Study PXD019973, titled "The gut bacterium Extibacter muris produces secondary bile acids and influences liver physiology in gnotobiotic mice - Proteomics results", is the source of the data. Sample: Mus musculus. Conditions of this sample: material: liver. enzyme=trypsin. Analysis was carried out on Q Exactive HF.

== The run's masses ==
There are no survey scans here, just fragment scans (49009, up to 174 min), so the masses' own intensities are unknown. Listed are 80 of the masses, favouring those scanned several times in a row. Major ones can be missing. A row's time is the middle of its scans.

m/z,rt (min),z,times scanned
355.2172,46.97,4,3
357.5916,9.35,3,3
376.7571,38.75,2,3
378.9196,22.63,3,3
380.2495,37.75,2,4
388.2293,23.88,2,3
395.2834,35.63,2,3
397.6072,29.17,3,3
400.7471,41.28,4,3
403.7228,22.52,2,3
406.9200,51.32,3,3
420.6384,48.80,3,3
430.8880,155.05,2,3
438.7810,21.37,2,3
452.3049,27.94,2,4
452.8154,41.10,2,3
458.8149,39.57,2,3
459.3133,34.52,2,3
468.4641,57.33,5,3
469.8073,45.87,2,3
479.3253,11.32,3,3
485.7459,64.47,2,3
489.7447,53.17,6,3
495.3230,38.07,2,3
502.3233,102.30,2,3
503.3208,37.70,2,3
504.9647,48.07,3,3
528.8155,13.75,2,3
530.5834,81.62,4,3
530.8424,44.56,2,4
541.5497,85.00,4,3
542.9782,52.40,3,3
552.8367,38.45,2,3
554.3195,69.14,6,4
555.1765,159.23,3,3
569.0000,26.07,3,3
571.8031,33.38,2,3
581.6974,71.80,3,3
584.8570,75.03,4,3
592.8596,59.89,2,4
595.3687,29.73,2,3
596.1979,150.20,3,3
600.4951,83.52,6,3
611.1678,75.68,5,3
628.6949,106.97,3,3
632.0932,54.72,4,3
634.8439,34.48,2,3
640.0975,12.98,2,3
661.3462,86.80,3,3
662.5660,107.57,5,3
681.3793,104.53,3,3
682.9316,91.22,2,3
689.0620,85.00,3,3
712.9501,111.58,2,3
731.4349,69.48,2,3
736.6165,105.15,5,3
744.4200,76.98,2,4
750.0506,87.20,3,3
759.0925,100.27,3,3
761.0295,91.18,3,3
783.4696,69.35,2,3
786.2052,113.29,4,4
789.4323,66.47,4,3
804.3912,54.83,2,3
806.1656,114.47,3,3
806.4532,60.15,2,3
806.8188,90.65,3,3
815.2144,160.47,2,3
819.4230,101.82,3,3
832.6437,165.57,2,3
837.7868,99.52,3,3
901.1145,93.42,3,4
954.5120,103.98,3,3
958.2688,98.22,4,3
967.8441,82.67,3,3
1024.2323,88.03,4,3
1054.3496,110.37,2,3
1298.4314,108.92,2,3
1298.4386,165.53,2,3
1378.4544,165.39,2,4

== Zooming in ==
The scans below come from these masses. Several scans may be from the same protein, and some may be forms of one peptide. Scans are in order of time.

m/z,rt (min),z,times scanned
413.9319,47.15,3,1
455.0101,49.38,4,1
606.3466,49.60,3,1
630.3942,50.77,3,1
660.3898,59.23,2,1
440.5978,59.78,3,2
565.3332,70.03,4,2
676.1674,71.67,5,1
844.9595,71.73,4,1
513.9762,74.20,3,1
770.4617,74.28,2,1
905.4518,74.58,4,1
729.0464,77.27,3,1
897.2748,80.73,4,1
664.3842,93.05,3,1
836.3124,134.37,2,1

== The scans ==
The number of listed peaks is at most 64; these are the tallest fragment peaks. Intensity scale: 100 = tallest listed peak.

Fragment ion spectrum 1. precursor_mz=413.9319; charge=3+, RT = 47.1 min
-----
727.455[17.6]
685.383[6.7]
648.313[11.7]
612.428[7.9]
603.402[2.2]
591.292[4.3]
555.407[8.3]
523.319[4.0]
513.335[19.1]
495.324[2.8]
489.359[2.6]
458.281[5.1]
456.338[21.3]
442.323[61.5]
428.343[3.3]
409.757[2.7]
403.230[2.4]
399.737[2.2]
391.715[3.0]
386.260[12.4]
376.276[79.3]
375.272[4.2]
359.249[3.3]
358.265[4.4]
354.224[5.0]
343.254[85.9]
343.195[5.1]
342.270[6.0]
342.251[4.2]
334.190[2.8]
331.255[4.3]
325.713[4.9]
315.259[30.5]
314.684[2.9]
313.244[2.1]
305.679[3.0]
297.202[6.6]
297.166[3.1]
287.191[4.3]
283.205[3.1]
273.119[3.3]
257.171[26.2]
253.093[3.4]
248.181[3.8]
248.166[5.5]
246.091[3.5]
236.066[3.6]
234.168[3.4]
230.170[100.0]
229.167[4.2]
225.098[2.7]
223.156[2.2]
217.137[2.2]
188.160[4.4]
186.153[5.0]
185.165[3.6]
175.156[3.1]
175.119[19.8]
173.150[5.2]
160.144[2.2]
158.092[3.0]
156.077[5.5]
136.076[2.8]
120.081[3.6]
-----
Fragment assignments:
y1+ 376.276
y2+ 513.335
y2++ 257.171
y3++ 314.684
y4+ 685.383
y4++ 343.195
y5++ 399.737
b1+ 343.254
b2+ 442.323
b3+ 555.407
b4+ 612.428
b5+ 727.455
y1-H2O+ 358.265
y1-NH3+ 359.249
y2-H2O+ 495.324
y3-H2O++ 305.679
y4-H2O++ 334.190
a1+ 315.259
internal DH-CO 225.098
internal DH 253.093
cleaved tag 230.170
Peptide call: [TMT6plex]-LVIGDHK[TMT6plex]
Match confidence: very strong
Source protein: Small acidic protein (Smap, Q9R0P4)

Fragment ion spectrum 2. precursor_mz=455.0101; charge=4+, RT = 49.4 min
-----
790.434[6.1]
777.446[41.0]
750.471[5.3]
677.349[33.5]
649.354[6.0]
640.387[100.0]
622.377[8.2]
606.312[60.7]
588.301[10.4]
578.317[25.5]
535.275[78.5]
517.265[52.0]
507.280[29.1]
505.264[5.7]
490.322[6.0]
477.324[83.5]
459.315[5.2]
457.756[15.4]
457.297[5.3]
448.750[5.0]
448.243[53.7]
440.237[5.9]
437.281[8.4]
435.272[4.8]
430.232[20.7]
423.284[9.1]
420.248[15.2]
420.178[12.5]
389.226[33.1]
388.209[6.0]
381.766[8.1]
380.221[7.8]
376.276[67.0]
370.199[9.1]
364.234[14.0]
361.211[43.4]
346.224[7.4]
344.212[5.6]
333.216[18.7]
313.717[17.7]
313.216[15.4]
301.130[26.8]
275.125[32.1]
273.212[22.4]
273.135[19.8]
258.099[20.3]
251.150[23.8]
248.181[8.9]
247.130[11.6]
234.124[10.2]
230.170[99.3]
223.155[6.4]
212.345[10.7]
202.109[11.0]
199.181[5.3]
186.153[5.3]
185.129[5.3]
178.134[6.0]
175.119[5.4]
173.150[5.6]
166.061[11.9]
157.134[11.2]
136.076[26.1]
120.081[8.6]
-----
Fragment assignments:
y1+ 376.276
y2+ 477.324
y3+ 640.387
y4+ 777.446
y4++ 389.226
y5++ 457.756
b1+ 361.211
b2+ 448.243
b3+ 535.275
b4+ 606.312
b5+ 677.349
b6+ 790.434
y2-H2O+ 459.315
y3-H2O+ 622.377
y4-H2O++ 380.221
y5-H2O++ 448.750
b2-H2O+ 430.232
b3-H2O+ 517.265
b4-H2O+ 588.301
a1+ 333.216
a2+ 420.248
a3+ 507.280
a4+ 578.317
a5+ 649.354
internal AL-CO 157.134
internal AL 185.129
internal IH-CO 223.155
internal HH-CO 247.130
internal IH 251.150
internal HY-CO 273.135
internal HH 275.125
internal HY 301.130
internal LIH 364.234
internal IHH 388.209
internal ALIH 435.272
imm. Y 136.076
cleaved tag 230.170
Peptide call: [TMT6plex]-MSSAALIHHYTK[TMT6plex]
Match confidence: very strong
Source protein: 4-hydroxy-2-oxoglutarate aldolase, mitochondrial (Hoga1, Q9DCU9)

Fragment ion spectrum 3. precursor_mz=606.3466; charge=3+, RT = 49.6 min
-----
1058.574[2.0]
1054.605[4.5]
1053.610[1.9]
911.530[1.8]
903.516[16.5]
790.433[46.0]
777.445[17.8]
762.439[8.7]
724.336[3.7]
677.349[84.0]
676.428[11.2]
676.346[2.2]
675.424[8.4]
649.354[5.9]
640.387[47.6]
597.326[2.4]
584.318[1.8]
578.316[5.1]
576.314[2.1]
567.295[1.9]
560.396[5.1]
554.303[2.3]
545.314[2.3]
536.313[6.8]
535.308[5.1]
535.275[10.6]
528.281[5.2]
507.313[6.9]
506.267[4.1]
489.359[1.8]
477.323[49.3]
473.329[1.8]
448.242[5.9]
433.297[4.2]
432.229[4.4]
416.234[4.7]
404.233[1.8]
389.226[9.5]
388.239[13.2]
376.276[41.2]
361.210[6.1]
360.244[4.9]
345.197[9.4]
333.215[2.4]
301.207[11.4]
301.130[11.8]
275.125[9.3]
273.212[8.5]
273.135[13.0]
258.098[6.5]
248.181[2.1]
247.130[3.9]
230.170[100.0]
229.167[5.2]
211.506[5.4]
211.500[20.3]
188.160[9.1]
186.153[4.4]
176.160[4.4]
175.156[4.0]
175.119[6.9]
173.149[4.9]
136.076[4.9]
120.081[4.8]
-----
The same neutral mass as scan 2, in a different charge state and at about the same time. Recurring here: scan 2's b3+, b5+, b6+, y1+, y2+, y3+, y4+ and y4++.
Fragment assignments:
y1+ 376.276
y2+ 477.323
y3+ 640.387
y4+ 777.445
y4++ 389.226
b1+ 361.210
b2+ 448.242
b3+ 535.275
b5+ 677.349
b6+ 790.433
b7+ 903.516
a1+ 333.215
a5+ 649.354
a6+ 762.439
internal HH-CO 247.130
internal HY-CO 273.135
internal HH 275.125
internal HY 301.130
imm. Y 136.076
cleaved tag 230.170
Peptide call: [TMT6plex]-MSSAALIHHYTK[TMT6plex]
Match confidence: strong
Source protein: 4-hydroxy-2-oxoglutarate aldolase, mitochondrial (Hoga1, Q9DCU9)

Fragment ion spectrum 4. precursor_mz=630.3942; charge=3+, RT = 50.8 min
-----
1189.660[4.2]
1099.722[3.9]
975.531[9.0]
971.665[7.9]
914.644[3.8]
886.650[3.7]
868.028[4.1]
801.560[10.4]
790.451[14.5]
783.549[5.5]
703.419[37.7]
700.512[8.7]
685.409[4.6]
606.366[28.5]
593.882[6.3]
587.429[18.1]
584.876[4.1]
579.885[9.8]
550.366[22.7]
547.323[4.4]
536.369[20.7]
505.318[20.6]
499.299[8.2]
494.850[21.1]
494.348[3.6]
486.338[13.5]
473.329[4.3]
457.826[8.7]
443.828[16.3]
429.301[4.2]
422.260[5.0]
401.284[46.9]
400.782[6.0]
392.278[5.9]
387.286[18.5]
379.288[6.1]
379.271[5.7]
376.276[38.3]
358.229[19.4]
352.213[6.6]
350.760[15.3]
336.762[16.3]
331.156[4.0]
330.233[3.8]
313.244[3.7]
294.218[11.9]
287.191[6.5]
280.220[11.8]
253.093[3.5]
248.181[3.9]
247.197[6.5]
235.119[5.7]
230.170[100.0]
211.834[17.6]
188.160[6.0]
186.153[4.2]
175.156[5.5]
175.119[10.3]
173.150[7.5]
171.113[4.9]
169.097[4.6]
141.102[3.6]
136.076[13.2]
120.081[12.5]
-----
Fragment assignments:
y1+ 376.276
y2+ 505.318
y3+ 606.366
y4+ 703.419
y4++ 352.213
y5+ 790.451
y7+ 975.531
y9+ 1189.660
b1+ 587.429
b1++ 294.218
b2+ 700.512
b2++ 350.760
b3+ 801.560
b3++ 401.284
b4+ 914.644
b4++ 457.826
b5+ 971.665
b5++ 486.338
b6+ 1099.722
b6++ 550.366
b7++ 593.882
y4-H2O+ 685.409
b3-H2O+ 783.549
b3-H2O++ 392.278
b7-H2O++ 584.876
a4+ 886.650
internal IG 171.113
cleaved tag 230.170
Peptide call: [TMT6plex]-K[TMT6plex]ITIGQSPTEK[TMT6plex]
Match confidence: very strong
Source protein: C-1-tetrahydrofolate synthase, cytoplasmic (Mthfd1, Q922D8)

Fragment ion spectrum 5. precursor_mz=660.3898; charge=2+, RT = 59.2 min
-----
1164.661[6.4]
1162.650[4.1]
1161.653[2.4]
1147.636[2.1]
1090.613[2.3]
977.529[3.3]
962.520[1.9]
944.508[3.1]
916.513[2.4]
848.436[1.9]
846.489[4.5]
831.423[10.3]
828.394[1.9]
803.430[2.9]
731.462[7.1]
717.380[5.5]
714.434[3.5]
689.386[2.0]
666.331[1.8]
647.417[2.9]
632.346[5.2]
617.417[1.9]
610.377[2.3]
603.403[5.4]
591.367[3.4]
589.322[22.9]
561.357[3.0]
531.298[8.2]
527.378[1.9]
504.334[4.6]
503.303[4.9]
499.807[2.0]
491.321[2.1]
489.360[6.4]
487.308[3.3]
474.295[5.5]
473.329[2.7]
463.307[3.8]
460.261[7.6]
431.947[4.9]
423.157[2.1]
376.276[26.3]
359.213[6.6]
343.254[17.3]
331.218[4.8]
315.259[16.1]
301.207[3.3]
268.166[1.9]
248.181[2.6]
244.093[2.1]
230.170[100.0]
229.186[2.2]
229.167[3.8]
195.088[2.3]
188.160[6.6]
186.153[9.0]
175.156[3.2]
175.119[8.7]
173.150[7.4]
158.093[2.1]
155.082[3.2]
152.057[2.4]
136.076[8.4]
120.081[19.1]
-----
Fragment assignments:
y1+ 376.276
y2+ 489.360
y3+ 603.403
y4+ 731.462
y5+ 846.489
y6+ 977.529
b1+ 343.254
b2+ 474.295
b3+ 589.322
b4+ 717.380
b5+ 831.423
b6+ 944.508
y4-NH3+ 714.434
a1+ 315.259
a4+ 689.386
a5+ 803.430
a6+ 916.513
cleaved tag 230.170
Peptide call: [TMT6plex]-LMDQNLK[TMT6plex]
Match confidence: very strong
Source protein: Isoform 2 of Tropomyosin alpha-3 chain (Tpm3, P21107-2) (or a close relative)

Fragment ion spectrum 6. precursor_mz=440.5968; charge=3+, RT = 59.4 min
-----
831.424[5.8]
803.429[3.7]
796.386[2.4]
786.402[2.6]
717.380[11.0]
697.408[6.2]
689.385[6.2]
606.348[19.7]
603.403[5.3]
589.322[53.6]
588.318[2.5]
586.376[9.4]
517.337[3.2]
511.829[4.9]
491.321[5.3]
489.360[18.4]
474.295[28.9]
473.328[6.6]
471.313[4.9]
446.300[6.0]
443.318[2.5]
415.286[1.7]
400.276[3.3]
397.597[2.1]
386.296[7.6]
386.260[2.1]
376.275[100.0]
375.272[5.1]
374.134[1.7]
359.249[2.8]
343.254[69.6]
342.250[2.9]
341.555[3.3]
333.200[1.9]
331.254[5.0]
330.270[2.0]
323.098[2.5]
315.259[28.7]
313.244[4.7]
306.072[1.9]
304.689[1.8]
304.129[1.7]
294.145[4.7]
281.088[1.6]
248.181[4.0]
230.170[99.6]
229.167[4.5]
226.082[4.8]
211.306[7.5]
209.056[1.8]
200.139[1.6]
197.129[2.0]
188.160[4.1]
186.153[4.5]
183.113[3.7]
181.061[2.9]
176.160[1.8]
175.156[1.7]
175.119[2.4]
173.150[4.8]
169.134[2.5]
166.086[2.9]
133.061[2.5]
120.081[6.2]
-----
Same neutral mass as scan 5, in a different charge state and at about the same time. Shared peaks include scan 5's b1+, b2+, b3+, b4+, b5+, y1+, y2+ and y3+.
Fragment assignments:
y1+ 376.275
y2+ 489.360
y3+ 603.403
b1+ 343.254
b2+ 474.295
b3+ 589.322
b4+ 717.380
b5+ 831.424
y1-NH3+ 359.249
y3-NH3+ 586.376
a1+ 315.259
a2+ 446.300
a4+ 689.385
a5+ 803.429
cleaved tag 230.170
Peptide call: [TMT6plex]-LMDQNLK[TMT6plex]
Match confidence: very strong
Source protein: Isoform 2 of Tropomyosin alpha-3 chain (Tpm3, P21107-2) (or a close relative)

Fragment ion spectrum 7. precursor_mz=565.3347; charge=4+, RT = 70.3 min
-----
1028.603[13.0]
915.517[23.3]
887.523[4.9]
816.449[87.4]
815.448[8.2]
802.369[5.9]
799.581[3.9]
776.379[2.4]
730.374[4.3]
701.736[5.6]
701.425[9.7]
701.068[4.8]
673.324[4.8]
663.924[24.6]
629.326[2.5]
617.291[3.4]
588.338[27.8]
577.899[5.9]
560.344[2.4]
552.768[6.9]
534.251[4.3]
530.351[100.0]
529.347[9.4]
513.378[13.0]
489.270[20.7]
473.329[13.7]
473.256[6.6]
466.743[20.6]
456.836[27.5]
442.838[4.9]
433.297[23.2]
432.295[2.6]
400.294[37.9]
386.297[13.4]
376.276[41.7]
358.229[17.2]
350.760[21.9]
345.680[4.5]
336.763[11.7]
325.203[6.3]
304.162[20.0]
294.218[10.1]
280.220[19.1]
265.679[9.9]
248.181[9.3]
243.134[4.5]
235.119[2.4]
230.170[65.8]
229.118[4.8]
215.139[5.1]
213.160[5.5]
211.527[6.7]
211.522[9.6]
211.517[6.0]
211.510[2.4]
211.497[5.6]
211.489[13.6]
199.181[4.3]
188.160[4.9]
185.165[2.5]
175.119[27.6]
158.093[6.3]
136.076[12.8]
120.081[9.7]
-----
Fragment assignments:
y1+ 175.119
y2+ 304.162
y4+ 534.251
y5++ 345.680
y7++ 466.743
y9++ 552.768
y10++ 617.291
y12++ 730.374
b1++ 294.218
b2++ 350.760
b3+ 799.581
b3++ 400.294
b4++ 456.836
b5++ 513.378
b6++ 577.899
b8++ 663.924
y1-NH3+ 158.093
y5-NH3+ 673.324
y6-NH3+ 802.369
cleaved tag 230.170
Peptide call: [TMT6plex]-K[TMT6plex]LVIIEGDLERTEER
Match confidence: very strong
Source protein: Isoform 2 of Tropomyosin alpha-3 chain (Tpm3, P21107-2) (or a close relative)

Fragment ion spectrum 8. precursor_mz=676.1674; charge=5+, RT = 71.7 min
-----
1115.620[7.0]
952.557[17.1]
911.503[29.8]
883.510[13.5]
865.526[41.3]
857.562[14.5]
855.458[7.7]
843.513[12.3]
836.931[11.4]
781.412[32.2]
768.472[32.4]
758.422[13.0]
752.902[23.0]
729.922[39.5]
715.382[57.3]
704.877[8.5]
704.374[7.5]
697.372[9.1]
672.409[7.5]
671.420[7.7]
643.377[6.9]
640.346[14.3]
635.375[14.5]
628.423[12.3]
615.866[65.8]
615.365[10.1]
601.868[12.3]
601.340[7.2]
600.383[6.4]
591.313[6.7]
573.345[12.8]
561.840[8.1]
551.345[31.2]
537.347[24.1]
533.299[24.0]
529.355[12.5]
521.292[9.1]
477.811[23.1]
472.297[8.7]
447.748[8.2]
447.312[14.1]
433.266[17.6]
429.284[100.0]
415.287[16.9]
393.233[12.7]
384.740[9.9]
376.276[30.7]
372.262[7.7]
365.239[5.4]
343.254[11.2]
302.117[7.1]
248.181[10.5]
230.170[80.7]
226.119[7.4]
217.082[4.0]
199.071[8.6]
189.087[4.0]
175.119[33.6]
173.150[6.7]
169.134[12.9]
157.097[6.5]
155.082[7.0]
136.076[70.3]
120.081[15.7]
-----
Fragment assignments:
y1+ 175.119
y3++ 226.119
y6++ 533.299
y8++ 640.346
y9++ 704.374
y10++ 752.902
y11++ 781.412
b3++ 372.262
b4+ 857.562
b4++ 429.284
b5++ 477.811
b6++ 551.345
b7++ 615.866
b8++ 672.409
b9++ 729.922
y12-NH3++ 836.931
internal K[TMT6plex]EQ 615.365
imm. F 120.081
cleaved tag 230.170
y9++ iso1 704.877
Peptide call: [TMT6plex]-K[TMT6plex]VGNPFELDTQQGPQVDK[TMT6plex]EQFER
Match confidence: very strong
Source protein: Aldehyde dehydrogenase X, mitochondrial (Aldh1b1, Q9CZS1)

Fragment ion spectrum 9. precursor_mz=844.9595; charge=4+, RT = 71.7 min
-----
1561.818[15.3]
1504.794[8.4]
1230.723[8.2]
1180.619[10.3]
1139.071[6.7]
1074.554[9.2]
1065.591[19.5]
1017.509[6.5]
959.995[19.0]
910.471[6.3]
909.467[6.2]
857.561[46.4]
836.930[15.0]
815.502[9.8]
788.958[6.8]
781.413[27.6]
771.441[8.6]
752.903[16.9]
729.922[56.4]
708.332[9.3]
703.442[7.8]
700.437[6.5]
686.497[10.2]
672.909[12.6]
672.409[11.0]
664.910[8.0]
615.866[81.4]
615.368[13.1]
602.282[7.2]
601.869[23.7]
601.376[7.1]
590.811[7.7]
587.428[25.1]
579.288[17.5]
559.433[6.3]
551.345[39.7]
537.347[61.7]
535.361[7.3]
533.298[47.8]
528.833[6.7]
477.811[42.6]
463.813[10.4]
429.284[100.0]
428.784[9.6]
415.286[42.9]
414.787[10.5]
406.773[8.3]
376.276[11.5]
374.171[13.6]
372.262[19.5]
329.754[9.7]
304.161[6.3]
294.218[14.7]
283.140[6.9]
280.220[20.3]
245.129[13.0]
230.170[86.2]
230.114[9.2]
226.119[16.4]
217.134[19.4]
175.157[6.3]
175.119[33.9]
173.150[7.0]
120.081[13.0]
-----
Same neutral mass as scan 8, at another charge and at about the same time. Shared peaks include that scan's b7++, b8++, b9++, y1+, y3++, y6++, y10++ and y11++.
Fragment assignments:
y1+ 175.119
y2+ 304.161
y3++ 226.119
y4+ 579.288
y5+ 708.332
y6+ 1065.591
y6++ 533.298
y7+ 1180.619
y7++ 590.811
y10+ 1504.794
y10++ 752.903
y11+ 1561.818
y11++ 781.413
y13++ 909.467
y14++ 959.995
y15++ 1017.509
b1+ 587.428
b1++ 294.218
b2+ 686.497
b3++ 372.262
b4+ 857.561
b4++ 429.284
b5++ 477.811
b6++ 551.345
b7+ 1230.723
b7++ 615.866
b8++ 672.409
b9++ 729.922
y12-NH3++ 836.930
b10-H2O++ 771.441
a1+ 559.433
internal PF-CO 217.134
internal TQ 230.114
internal PF 245.129
internal QGP 283.140
internal PFE 374.171
internal PFELD 602.282
internal K[TMT6plex]EQ 615.368
imm. F 120.081
cleaved tag 230.170
b8++ iso1 672.909
Peptide call: [TMT6plex]-K[TMT6plex]VGNPFELDTQQGPQVDK[TMT6plex]EQFER
Match confidence: very strong
Source protein: Aldehyde dehydrogenase X, mitochondrial (Aldh1b1, Q9CZS1)

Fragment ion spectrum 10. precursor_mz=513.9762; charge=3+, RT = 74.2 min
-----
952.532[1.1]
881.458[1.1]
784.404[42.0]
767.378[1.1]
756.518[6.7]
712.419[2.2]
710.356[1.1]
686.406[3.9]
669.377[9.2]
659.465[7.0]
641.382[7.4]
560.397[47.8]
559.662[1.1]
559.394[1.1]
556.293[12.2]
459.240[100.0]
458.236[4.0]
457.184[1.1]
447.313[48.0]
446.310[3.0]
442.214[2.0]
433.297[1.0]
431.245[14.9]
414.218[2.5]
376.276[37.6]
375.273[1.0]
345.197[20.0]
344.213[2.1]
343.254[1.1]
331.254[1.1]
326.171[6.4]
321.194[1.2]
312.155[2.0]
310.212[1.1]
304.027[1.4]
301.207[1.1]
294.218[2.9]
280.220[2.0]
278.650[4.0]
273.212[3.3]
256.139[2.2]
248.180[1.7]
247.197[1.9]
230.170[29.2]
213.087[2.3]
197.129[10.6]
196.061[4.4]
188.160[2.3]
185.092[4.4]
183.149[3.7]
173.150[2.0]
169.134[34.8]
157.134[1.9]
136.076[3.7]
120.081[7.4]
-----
Fragment assignments:
y1+ 376.276
y2+ 447.313
y3+ 560.397
y4+ 659.465
y5+ 756.518
b1+ 345.197
b2+ 459.240
b3+ 556.293
b4+ 669.377
b5+ 784.404
b6+ 881.458
b2-NH3+ 442.214
b5-NH3+ 767.378
a2+ 431.245
a4+ 641.382
internal PV-CO 169.134
internal DP-CO 185.092
internal PV 197.129
internal DP 213.087
internal PVL 310.212
internal DPV 312.155
internal PLD 326.171
cleaved tag 230.170
Peptide call: [TMT6plex]-DNPLDPVLAK[TMT6plex]
Match confidence: very strong
Source protein: Leucine-rich repeat-containing protein 59 (Lrrc59, Q922Q8)

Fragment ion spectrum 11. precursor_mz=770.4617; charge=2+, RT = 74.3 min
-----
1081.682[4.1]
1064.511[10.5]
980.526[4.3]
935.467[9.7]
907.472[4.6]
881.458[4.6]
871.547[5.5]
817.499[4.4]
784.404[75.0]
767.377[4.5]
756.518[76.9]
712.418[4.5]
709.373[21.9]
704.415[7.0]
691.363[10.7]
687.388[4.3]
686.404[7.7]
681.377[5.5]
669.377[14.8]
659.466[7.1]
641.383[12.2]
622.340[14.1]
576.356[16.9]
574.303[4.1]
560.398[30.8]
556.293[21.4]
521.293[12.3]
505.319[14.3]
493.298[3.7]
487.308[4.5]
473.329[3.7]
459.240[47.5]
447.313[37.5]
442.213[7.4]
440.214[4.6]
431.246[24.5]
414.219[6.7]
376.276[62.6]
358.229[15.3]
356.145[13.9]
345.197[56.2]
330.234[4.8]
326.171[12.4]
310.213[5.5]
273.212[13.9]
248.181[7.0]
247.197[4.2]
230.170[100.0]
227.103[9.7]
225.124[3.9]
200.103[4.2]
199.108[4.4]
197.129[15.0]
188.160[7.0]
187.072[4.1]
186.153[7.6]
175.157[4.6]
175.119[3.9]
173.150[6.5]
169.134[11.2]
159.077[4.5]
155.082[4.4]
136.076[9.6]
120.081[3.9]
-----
Same neutral mass as scan 10, at another charge and at about the same time. Recurring here: that scan's b4+, b5+, b6+, y1+, y2+, y3+, y4+ and y5+.
Fragment assignments:
y1+ 376.276
y2+ 447.313
y3+ 560.398
y4+ 659.466
y5+ 756.518
y6+ 871.547
y8+ 1081.682
b1+ 345.197
b2+ 459.240
b3+ 556.293
b4+ 669.377
b5+ 784.404
b6+ 881.458
b7+ 980.526
b2-NH3+ 442.213
b5-NH3+ 767.377
a2+ 431.246
a4+ 641.383
internal PV-CO 169.134
internal PV 197.129
internal PVL 310.213
internal PLD 326.171
internal NPLD 440.214
cleaved tag 230.170
Peptide call: [TMT6plex]-DNPLDPVLAK[TMT6plex]
Match confidence: very strong
Source protein: Leucine-rich repeat-containing protein 59 (Lrrc59, Q922Q8)

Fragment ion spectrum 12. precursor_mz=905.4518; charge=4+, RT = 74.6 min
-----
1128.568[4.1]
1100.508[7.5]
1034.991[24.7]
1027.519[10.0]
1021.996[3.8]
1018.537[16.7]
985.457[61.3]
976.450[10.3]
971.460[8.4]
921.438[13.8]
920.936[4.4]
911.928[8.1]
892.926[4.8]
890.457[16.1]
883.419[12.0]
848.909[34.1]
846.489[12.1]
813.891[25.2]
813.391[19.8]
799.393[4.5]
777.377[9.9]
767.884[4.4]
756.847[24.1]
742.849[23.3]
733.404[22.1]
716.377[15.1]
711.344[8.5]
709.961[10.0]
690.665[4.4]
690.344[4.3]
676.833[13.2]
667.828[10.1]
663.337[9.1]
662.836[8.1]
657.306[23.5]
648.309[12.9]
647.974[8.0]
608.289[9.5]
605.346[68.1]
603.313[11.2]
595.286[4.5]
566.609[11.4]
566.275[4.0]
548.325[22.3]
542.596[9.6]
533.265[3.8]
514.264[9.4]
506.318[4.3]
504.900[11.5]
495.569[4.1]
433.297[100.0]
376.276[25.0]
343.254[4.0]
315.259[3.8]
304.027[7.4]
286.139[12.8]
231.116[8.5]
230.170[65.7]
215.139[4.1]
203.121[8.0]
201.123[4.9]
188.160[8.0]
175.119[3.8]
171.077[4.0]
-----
Fragment assignments:
y1+ 376.276
y2+ 433.297
y3+ 548.325
y4+ 605.346
y5+ 733.404
y6+ 846.489
y8+ 1018.537
b3+ 603.313
b4+ 690.344
b5+ 777.377
b6+ 890.457
b7+ 1027.519
b7++ 514.264
b8+ 1128.568
b10++ 676.833
b11++ 756.847
b11+++ 504.900
b12++ 813.391
b12+++ 542.596
b13++ 848.909
b13+++ 566.275
b14+++ 595.286
b15++ 920.936
b16++ 985.457
b16+++ 657.306
b17++ 1034.991
b18++ 1100.508
y5-NH3+ 716.377
b10-H2O++ 667.828
b14-H2O++ 883.419
b15-H2O++ 911.928
b16-H2O++ 976.450
internal SL 201.123
internal VM-CO 203.121
internal TL 215.139
internal VM 231.116
internal GEV 286.139
cleaved tag 230.170
b13+++ iso1 566.609
b12++ iso1 813.891
b15++ iso1 921.438
Peptide call: [TMT6plex]-C[Carbamidomethyl]NVSSLHTSHC[Carbamidomethyl]LASGEVMVSTLGDLQGN[Deamidated]GK[TMT6plex] at M+1
Match confidence: strong
Source protein: Methanethiol oxidase (Selenbp1, P17563)

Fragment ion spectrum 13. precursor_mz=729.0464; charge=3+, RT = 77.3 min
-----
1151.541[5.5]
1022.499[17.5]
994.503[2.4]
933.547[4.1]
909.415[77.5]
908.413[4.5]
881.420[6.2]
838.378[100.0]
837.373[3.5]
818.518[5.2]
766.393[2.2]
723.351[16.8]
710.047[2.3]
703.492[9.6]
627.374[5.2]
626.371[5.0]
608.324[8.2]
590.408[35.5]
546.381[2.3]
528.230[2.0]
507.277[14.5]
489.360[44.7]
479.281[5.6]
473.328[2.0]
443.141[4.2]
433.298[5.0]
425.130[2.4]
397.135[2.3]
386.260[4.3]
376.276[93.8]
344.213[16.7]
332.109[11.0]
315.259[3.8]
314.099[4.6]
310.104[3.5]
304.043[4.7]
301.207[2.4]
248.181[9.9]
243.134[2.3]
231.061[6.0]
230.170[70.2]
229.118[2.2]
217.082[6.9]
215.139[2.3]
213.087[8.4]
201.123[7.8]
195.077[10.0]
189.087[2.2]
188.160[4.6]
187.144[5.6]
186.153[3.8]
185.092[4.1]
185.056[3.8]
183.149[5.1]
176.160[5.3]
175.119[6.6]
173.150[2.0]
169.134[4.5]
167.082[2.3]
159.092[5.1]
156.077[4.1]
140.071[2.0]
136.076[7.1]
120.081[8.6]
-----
Fragment assignments:
y1+ 376.276
y2+ 489.360
y3+ 590.408
y4+ 703.492
y5+ 818.518
y6+ 933.547
b1+ 344.213
b2+ 507.277
b3+ 608.324
b4+ 723.351
b5+ 838.378
b6+ 909.415
b7+ 1022.499
b8+ 1151.541
a2+ 479.281
a6+ 881.420
a7+ 994.503
internal LT-CO 187.144
internal TD-CO 189.087
internal DL-CO 201.123
internal LT 215.139
internal TD 217.082
internal DL 229.118
internal DD 231.061
internal IE 243.134
internal TDD-H2O 314.099
internal TDD 332.109
imm. Y 136.076
cleaved tag 230.170
Peptide call: [TMT6plex]-NYTDDAIETDDLTIK[TMT6plex]
Match confidence: very strong
Source protein: Proteasome subunit alpha type-7 (Psma7, Q9Z2U0)

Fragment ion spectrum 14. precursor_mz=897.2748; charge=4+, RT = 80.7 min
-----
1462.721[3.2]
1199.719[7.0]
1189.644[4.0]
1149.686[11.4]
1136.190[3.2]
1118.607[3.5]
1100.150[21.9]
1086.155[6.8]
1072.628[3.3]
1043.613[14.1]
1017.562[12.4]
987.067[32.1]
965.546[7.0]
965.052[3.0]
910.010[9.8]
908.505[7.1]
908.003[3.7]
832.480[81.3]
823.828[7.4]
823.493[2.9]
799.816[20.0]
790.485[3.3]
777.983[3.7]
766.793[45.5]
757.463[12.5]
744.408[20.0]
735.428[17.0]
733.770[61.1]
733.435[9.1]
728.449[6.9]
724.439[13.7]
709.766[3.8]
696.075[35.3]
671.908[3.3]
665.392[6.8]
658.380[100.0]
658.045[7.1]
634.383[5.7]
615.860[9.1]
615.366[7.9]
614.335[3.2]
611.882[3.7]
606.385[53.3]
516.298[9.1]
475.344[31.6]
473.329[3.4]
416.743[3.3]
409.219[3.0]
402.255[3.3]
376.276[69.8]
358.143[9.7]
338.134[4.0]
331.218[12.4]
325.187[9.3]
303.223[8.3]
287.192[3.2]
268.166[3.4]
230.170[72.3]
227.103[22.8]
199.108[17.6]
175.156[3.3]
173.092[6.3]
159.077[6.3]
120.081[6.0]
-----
Fragment assignments:
y1+ 376.276
y2+ 475.344
y3+ 606.385
y4+ 735.428
y5+ 832.480
y5++ 416.743
y7+ 1017.562
y8+ 1118.607
y9+ 1189.644
b1+ 331.218
b2+ 402.255
b3+ 516.298
b5+ 744.408
b7++ 615.860
b8++ 665.392
b12++ 987.067
b12+++ 658.380
b13++ 1043.613
b13+++ 696.075
b14++ 1100.150
b14+++ 733.770
b15++ 1149.686
b15+++ 766.793
b16+++ 799.816
b17+++ 823.493
a1+ 303.223
internal TG 159.077
internal AT 173.092
internal PE-CO 199.108
internal PE 227.103
internal PEM 358.143
cleaved tag 230.170
b17+++ iso1 823.828
Peptide call: [TMT6plex]-TANLDK[TMT6plex]EVNK[TMT6plex]GDILVVATGQPEMVK[TMT6plex]
Match confidence: very strong
Source protein: C-1-tetrahydrofolate synthase, cytoplasmic (Mthfd1, Q922D8)

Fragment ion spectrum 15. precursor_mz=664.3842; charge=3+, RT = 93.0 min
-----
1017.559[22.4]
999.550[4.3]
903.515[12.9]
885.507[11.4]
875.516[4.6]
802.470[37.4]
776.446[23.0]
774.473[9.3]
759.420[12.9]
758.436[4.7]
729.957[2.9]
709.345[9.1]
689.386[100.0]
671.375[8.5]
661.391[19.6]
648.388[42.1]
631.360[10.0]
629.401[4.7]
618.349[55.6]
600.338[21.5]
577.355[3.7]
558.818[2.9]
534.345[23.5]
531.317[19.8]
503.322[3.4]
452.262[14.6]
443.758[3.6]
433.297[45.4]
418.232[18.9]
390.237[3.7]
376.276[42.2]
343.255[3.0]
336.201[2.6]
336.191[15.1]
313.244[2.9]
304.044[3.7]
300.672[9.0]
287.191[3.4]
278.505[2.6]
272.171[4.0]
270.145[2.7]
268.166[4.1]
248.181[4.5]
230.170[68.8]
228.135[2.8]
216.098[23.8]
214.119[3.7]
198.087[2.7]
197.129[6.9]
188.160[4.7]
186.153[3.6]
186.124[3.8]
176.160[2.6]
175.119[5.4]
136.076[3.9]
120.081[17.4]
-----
Fragment assignments:
y1+ 376.276
y2+ 433.297
y3+ 534.345
y4+ 648.388
y5+ 776.446
y6+ 875.516
b1+ 287.191
b2+ 418.232
b3+ 531.317
b4+ 618.349
b5+ 689.386
b6+ 802.470
b7+ 903.515
b8+ 1017.559
y4-NH3+ 631.360
y5-H2O+ 758.436
y5-NH3+ 759.420
b4-H2O+ 600.338
b5-H2O+ 671.375
b7-H2O+ 885.507
b8-H2O+ 999.550
a2+ 390.237
a3+ 503.322
a5+ 661.391
a6+ 774.473
internal NV-CO 186.124
internal TN-H2O 198.087
internal NV 214.119
internal TN 216.098
internal VQ 228.135
cleaved tag 230.170
Peptide call: [TMT6plex]-GMLSALTNVVQNTGK[TMT6plex]
Match confidence: very strong
Source protein: Protein Noxp20 (Fam114a1, Q9D281)

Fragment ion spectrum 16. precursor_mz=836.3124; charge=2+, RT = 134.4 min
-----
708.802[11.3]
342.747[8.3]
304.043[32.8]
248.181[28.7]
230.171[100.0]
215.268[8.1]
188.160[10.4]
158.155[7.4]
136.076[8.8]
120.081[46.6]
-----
Fragment assignments: no assignments
Peptide call: no peptide assigned

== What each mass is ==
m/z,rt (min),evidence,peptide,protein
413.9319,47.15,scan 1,[TMT6plex]-LVIGDHK[TMT6plex],Smap
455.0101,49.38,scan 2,[TMT6plex]-MSSAALIHHYTK[TMT6plex],Hoga1
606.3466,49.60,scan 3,[TMT6plex]-MSSAALIHHYTK[TMT6plex],Hoga1
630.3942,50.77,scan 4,[TMT6plex]-K[TMT6plex]ITIGQSPTEK[TMT6plex],Mthfd1
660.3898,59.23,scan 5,[TMT6plex]-LMDQNLK[TMT6plex],Tpm3 (or a close relative)
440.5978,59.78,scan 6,[TMT6plex]-LMDQNLK[TMT6plex],Tpm3 (or a close relative)
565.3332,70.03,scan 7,[TMT6plex]-K[TMT6plex]LVIIEGDLERTEER,Tpm3 (or a close relative)
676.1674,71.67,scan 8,[TMT6plex]-K[TMT6plex]VGNPFELDTQQGPQVDK[TMT6plex]EQFER,Aldh1b1
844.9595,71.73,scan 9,[TMT6plex]-K[TMT6plex]VGNPFELDTQQGPQVDK[TMT6plex]EQFER,Aldh1b1
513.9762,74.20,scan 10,[TMT6plex]-DNPLDPVLAK[TMT6plex],Lrrc59
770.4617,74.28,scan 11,[TMT6plex]-DNPLDPVLAK[TMT6plex],Lrrc59
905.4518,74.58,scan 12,[TMT6plex]-C[Carbamidomethyl]NVSSLHTSHC[Carbamidomethyl]LASGEVMVSTLGDLQGN[Deamidated]GK[TMT6plex] at M+1,Selenbp1
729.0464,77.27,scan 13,[TMT6plex]-NYTDDAIETDDLTIK[TMT6plex],Psma7
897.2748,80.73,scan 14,[TMT6plex]-TANLDK[TMT6plex]EVNK[TMT6plex]GDILVVATGQPEMVK[TMT6plex],Mthfd1
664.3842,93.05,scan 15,[TMT6plex]-GMLSALTNVVQNTGK[TMT6plex],Fam114a1
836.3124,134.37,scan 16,unassigned,-

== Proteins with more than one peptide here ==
- Scans 4 and 14: 2 peptides of C-1-tetrahydrofolate synthase, cytoplasmic (Mthfd1, Q922D8). These scans cover residues 199-223 and 543-553 of its 935 residues.
- Scans 5, 6 and 7: 2 peptides of Isoform 2 of Tropomyosin alpha-3 chain (Tpm3, P21107-2). These scans cover residues 132-146 and 163-169 of its 248 residues. Each could also come from a close relative.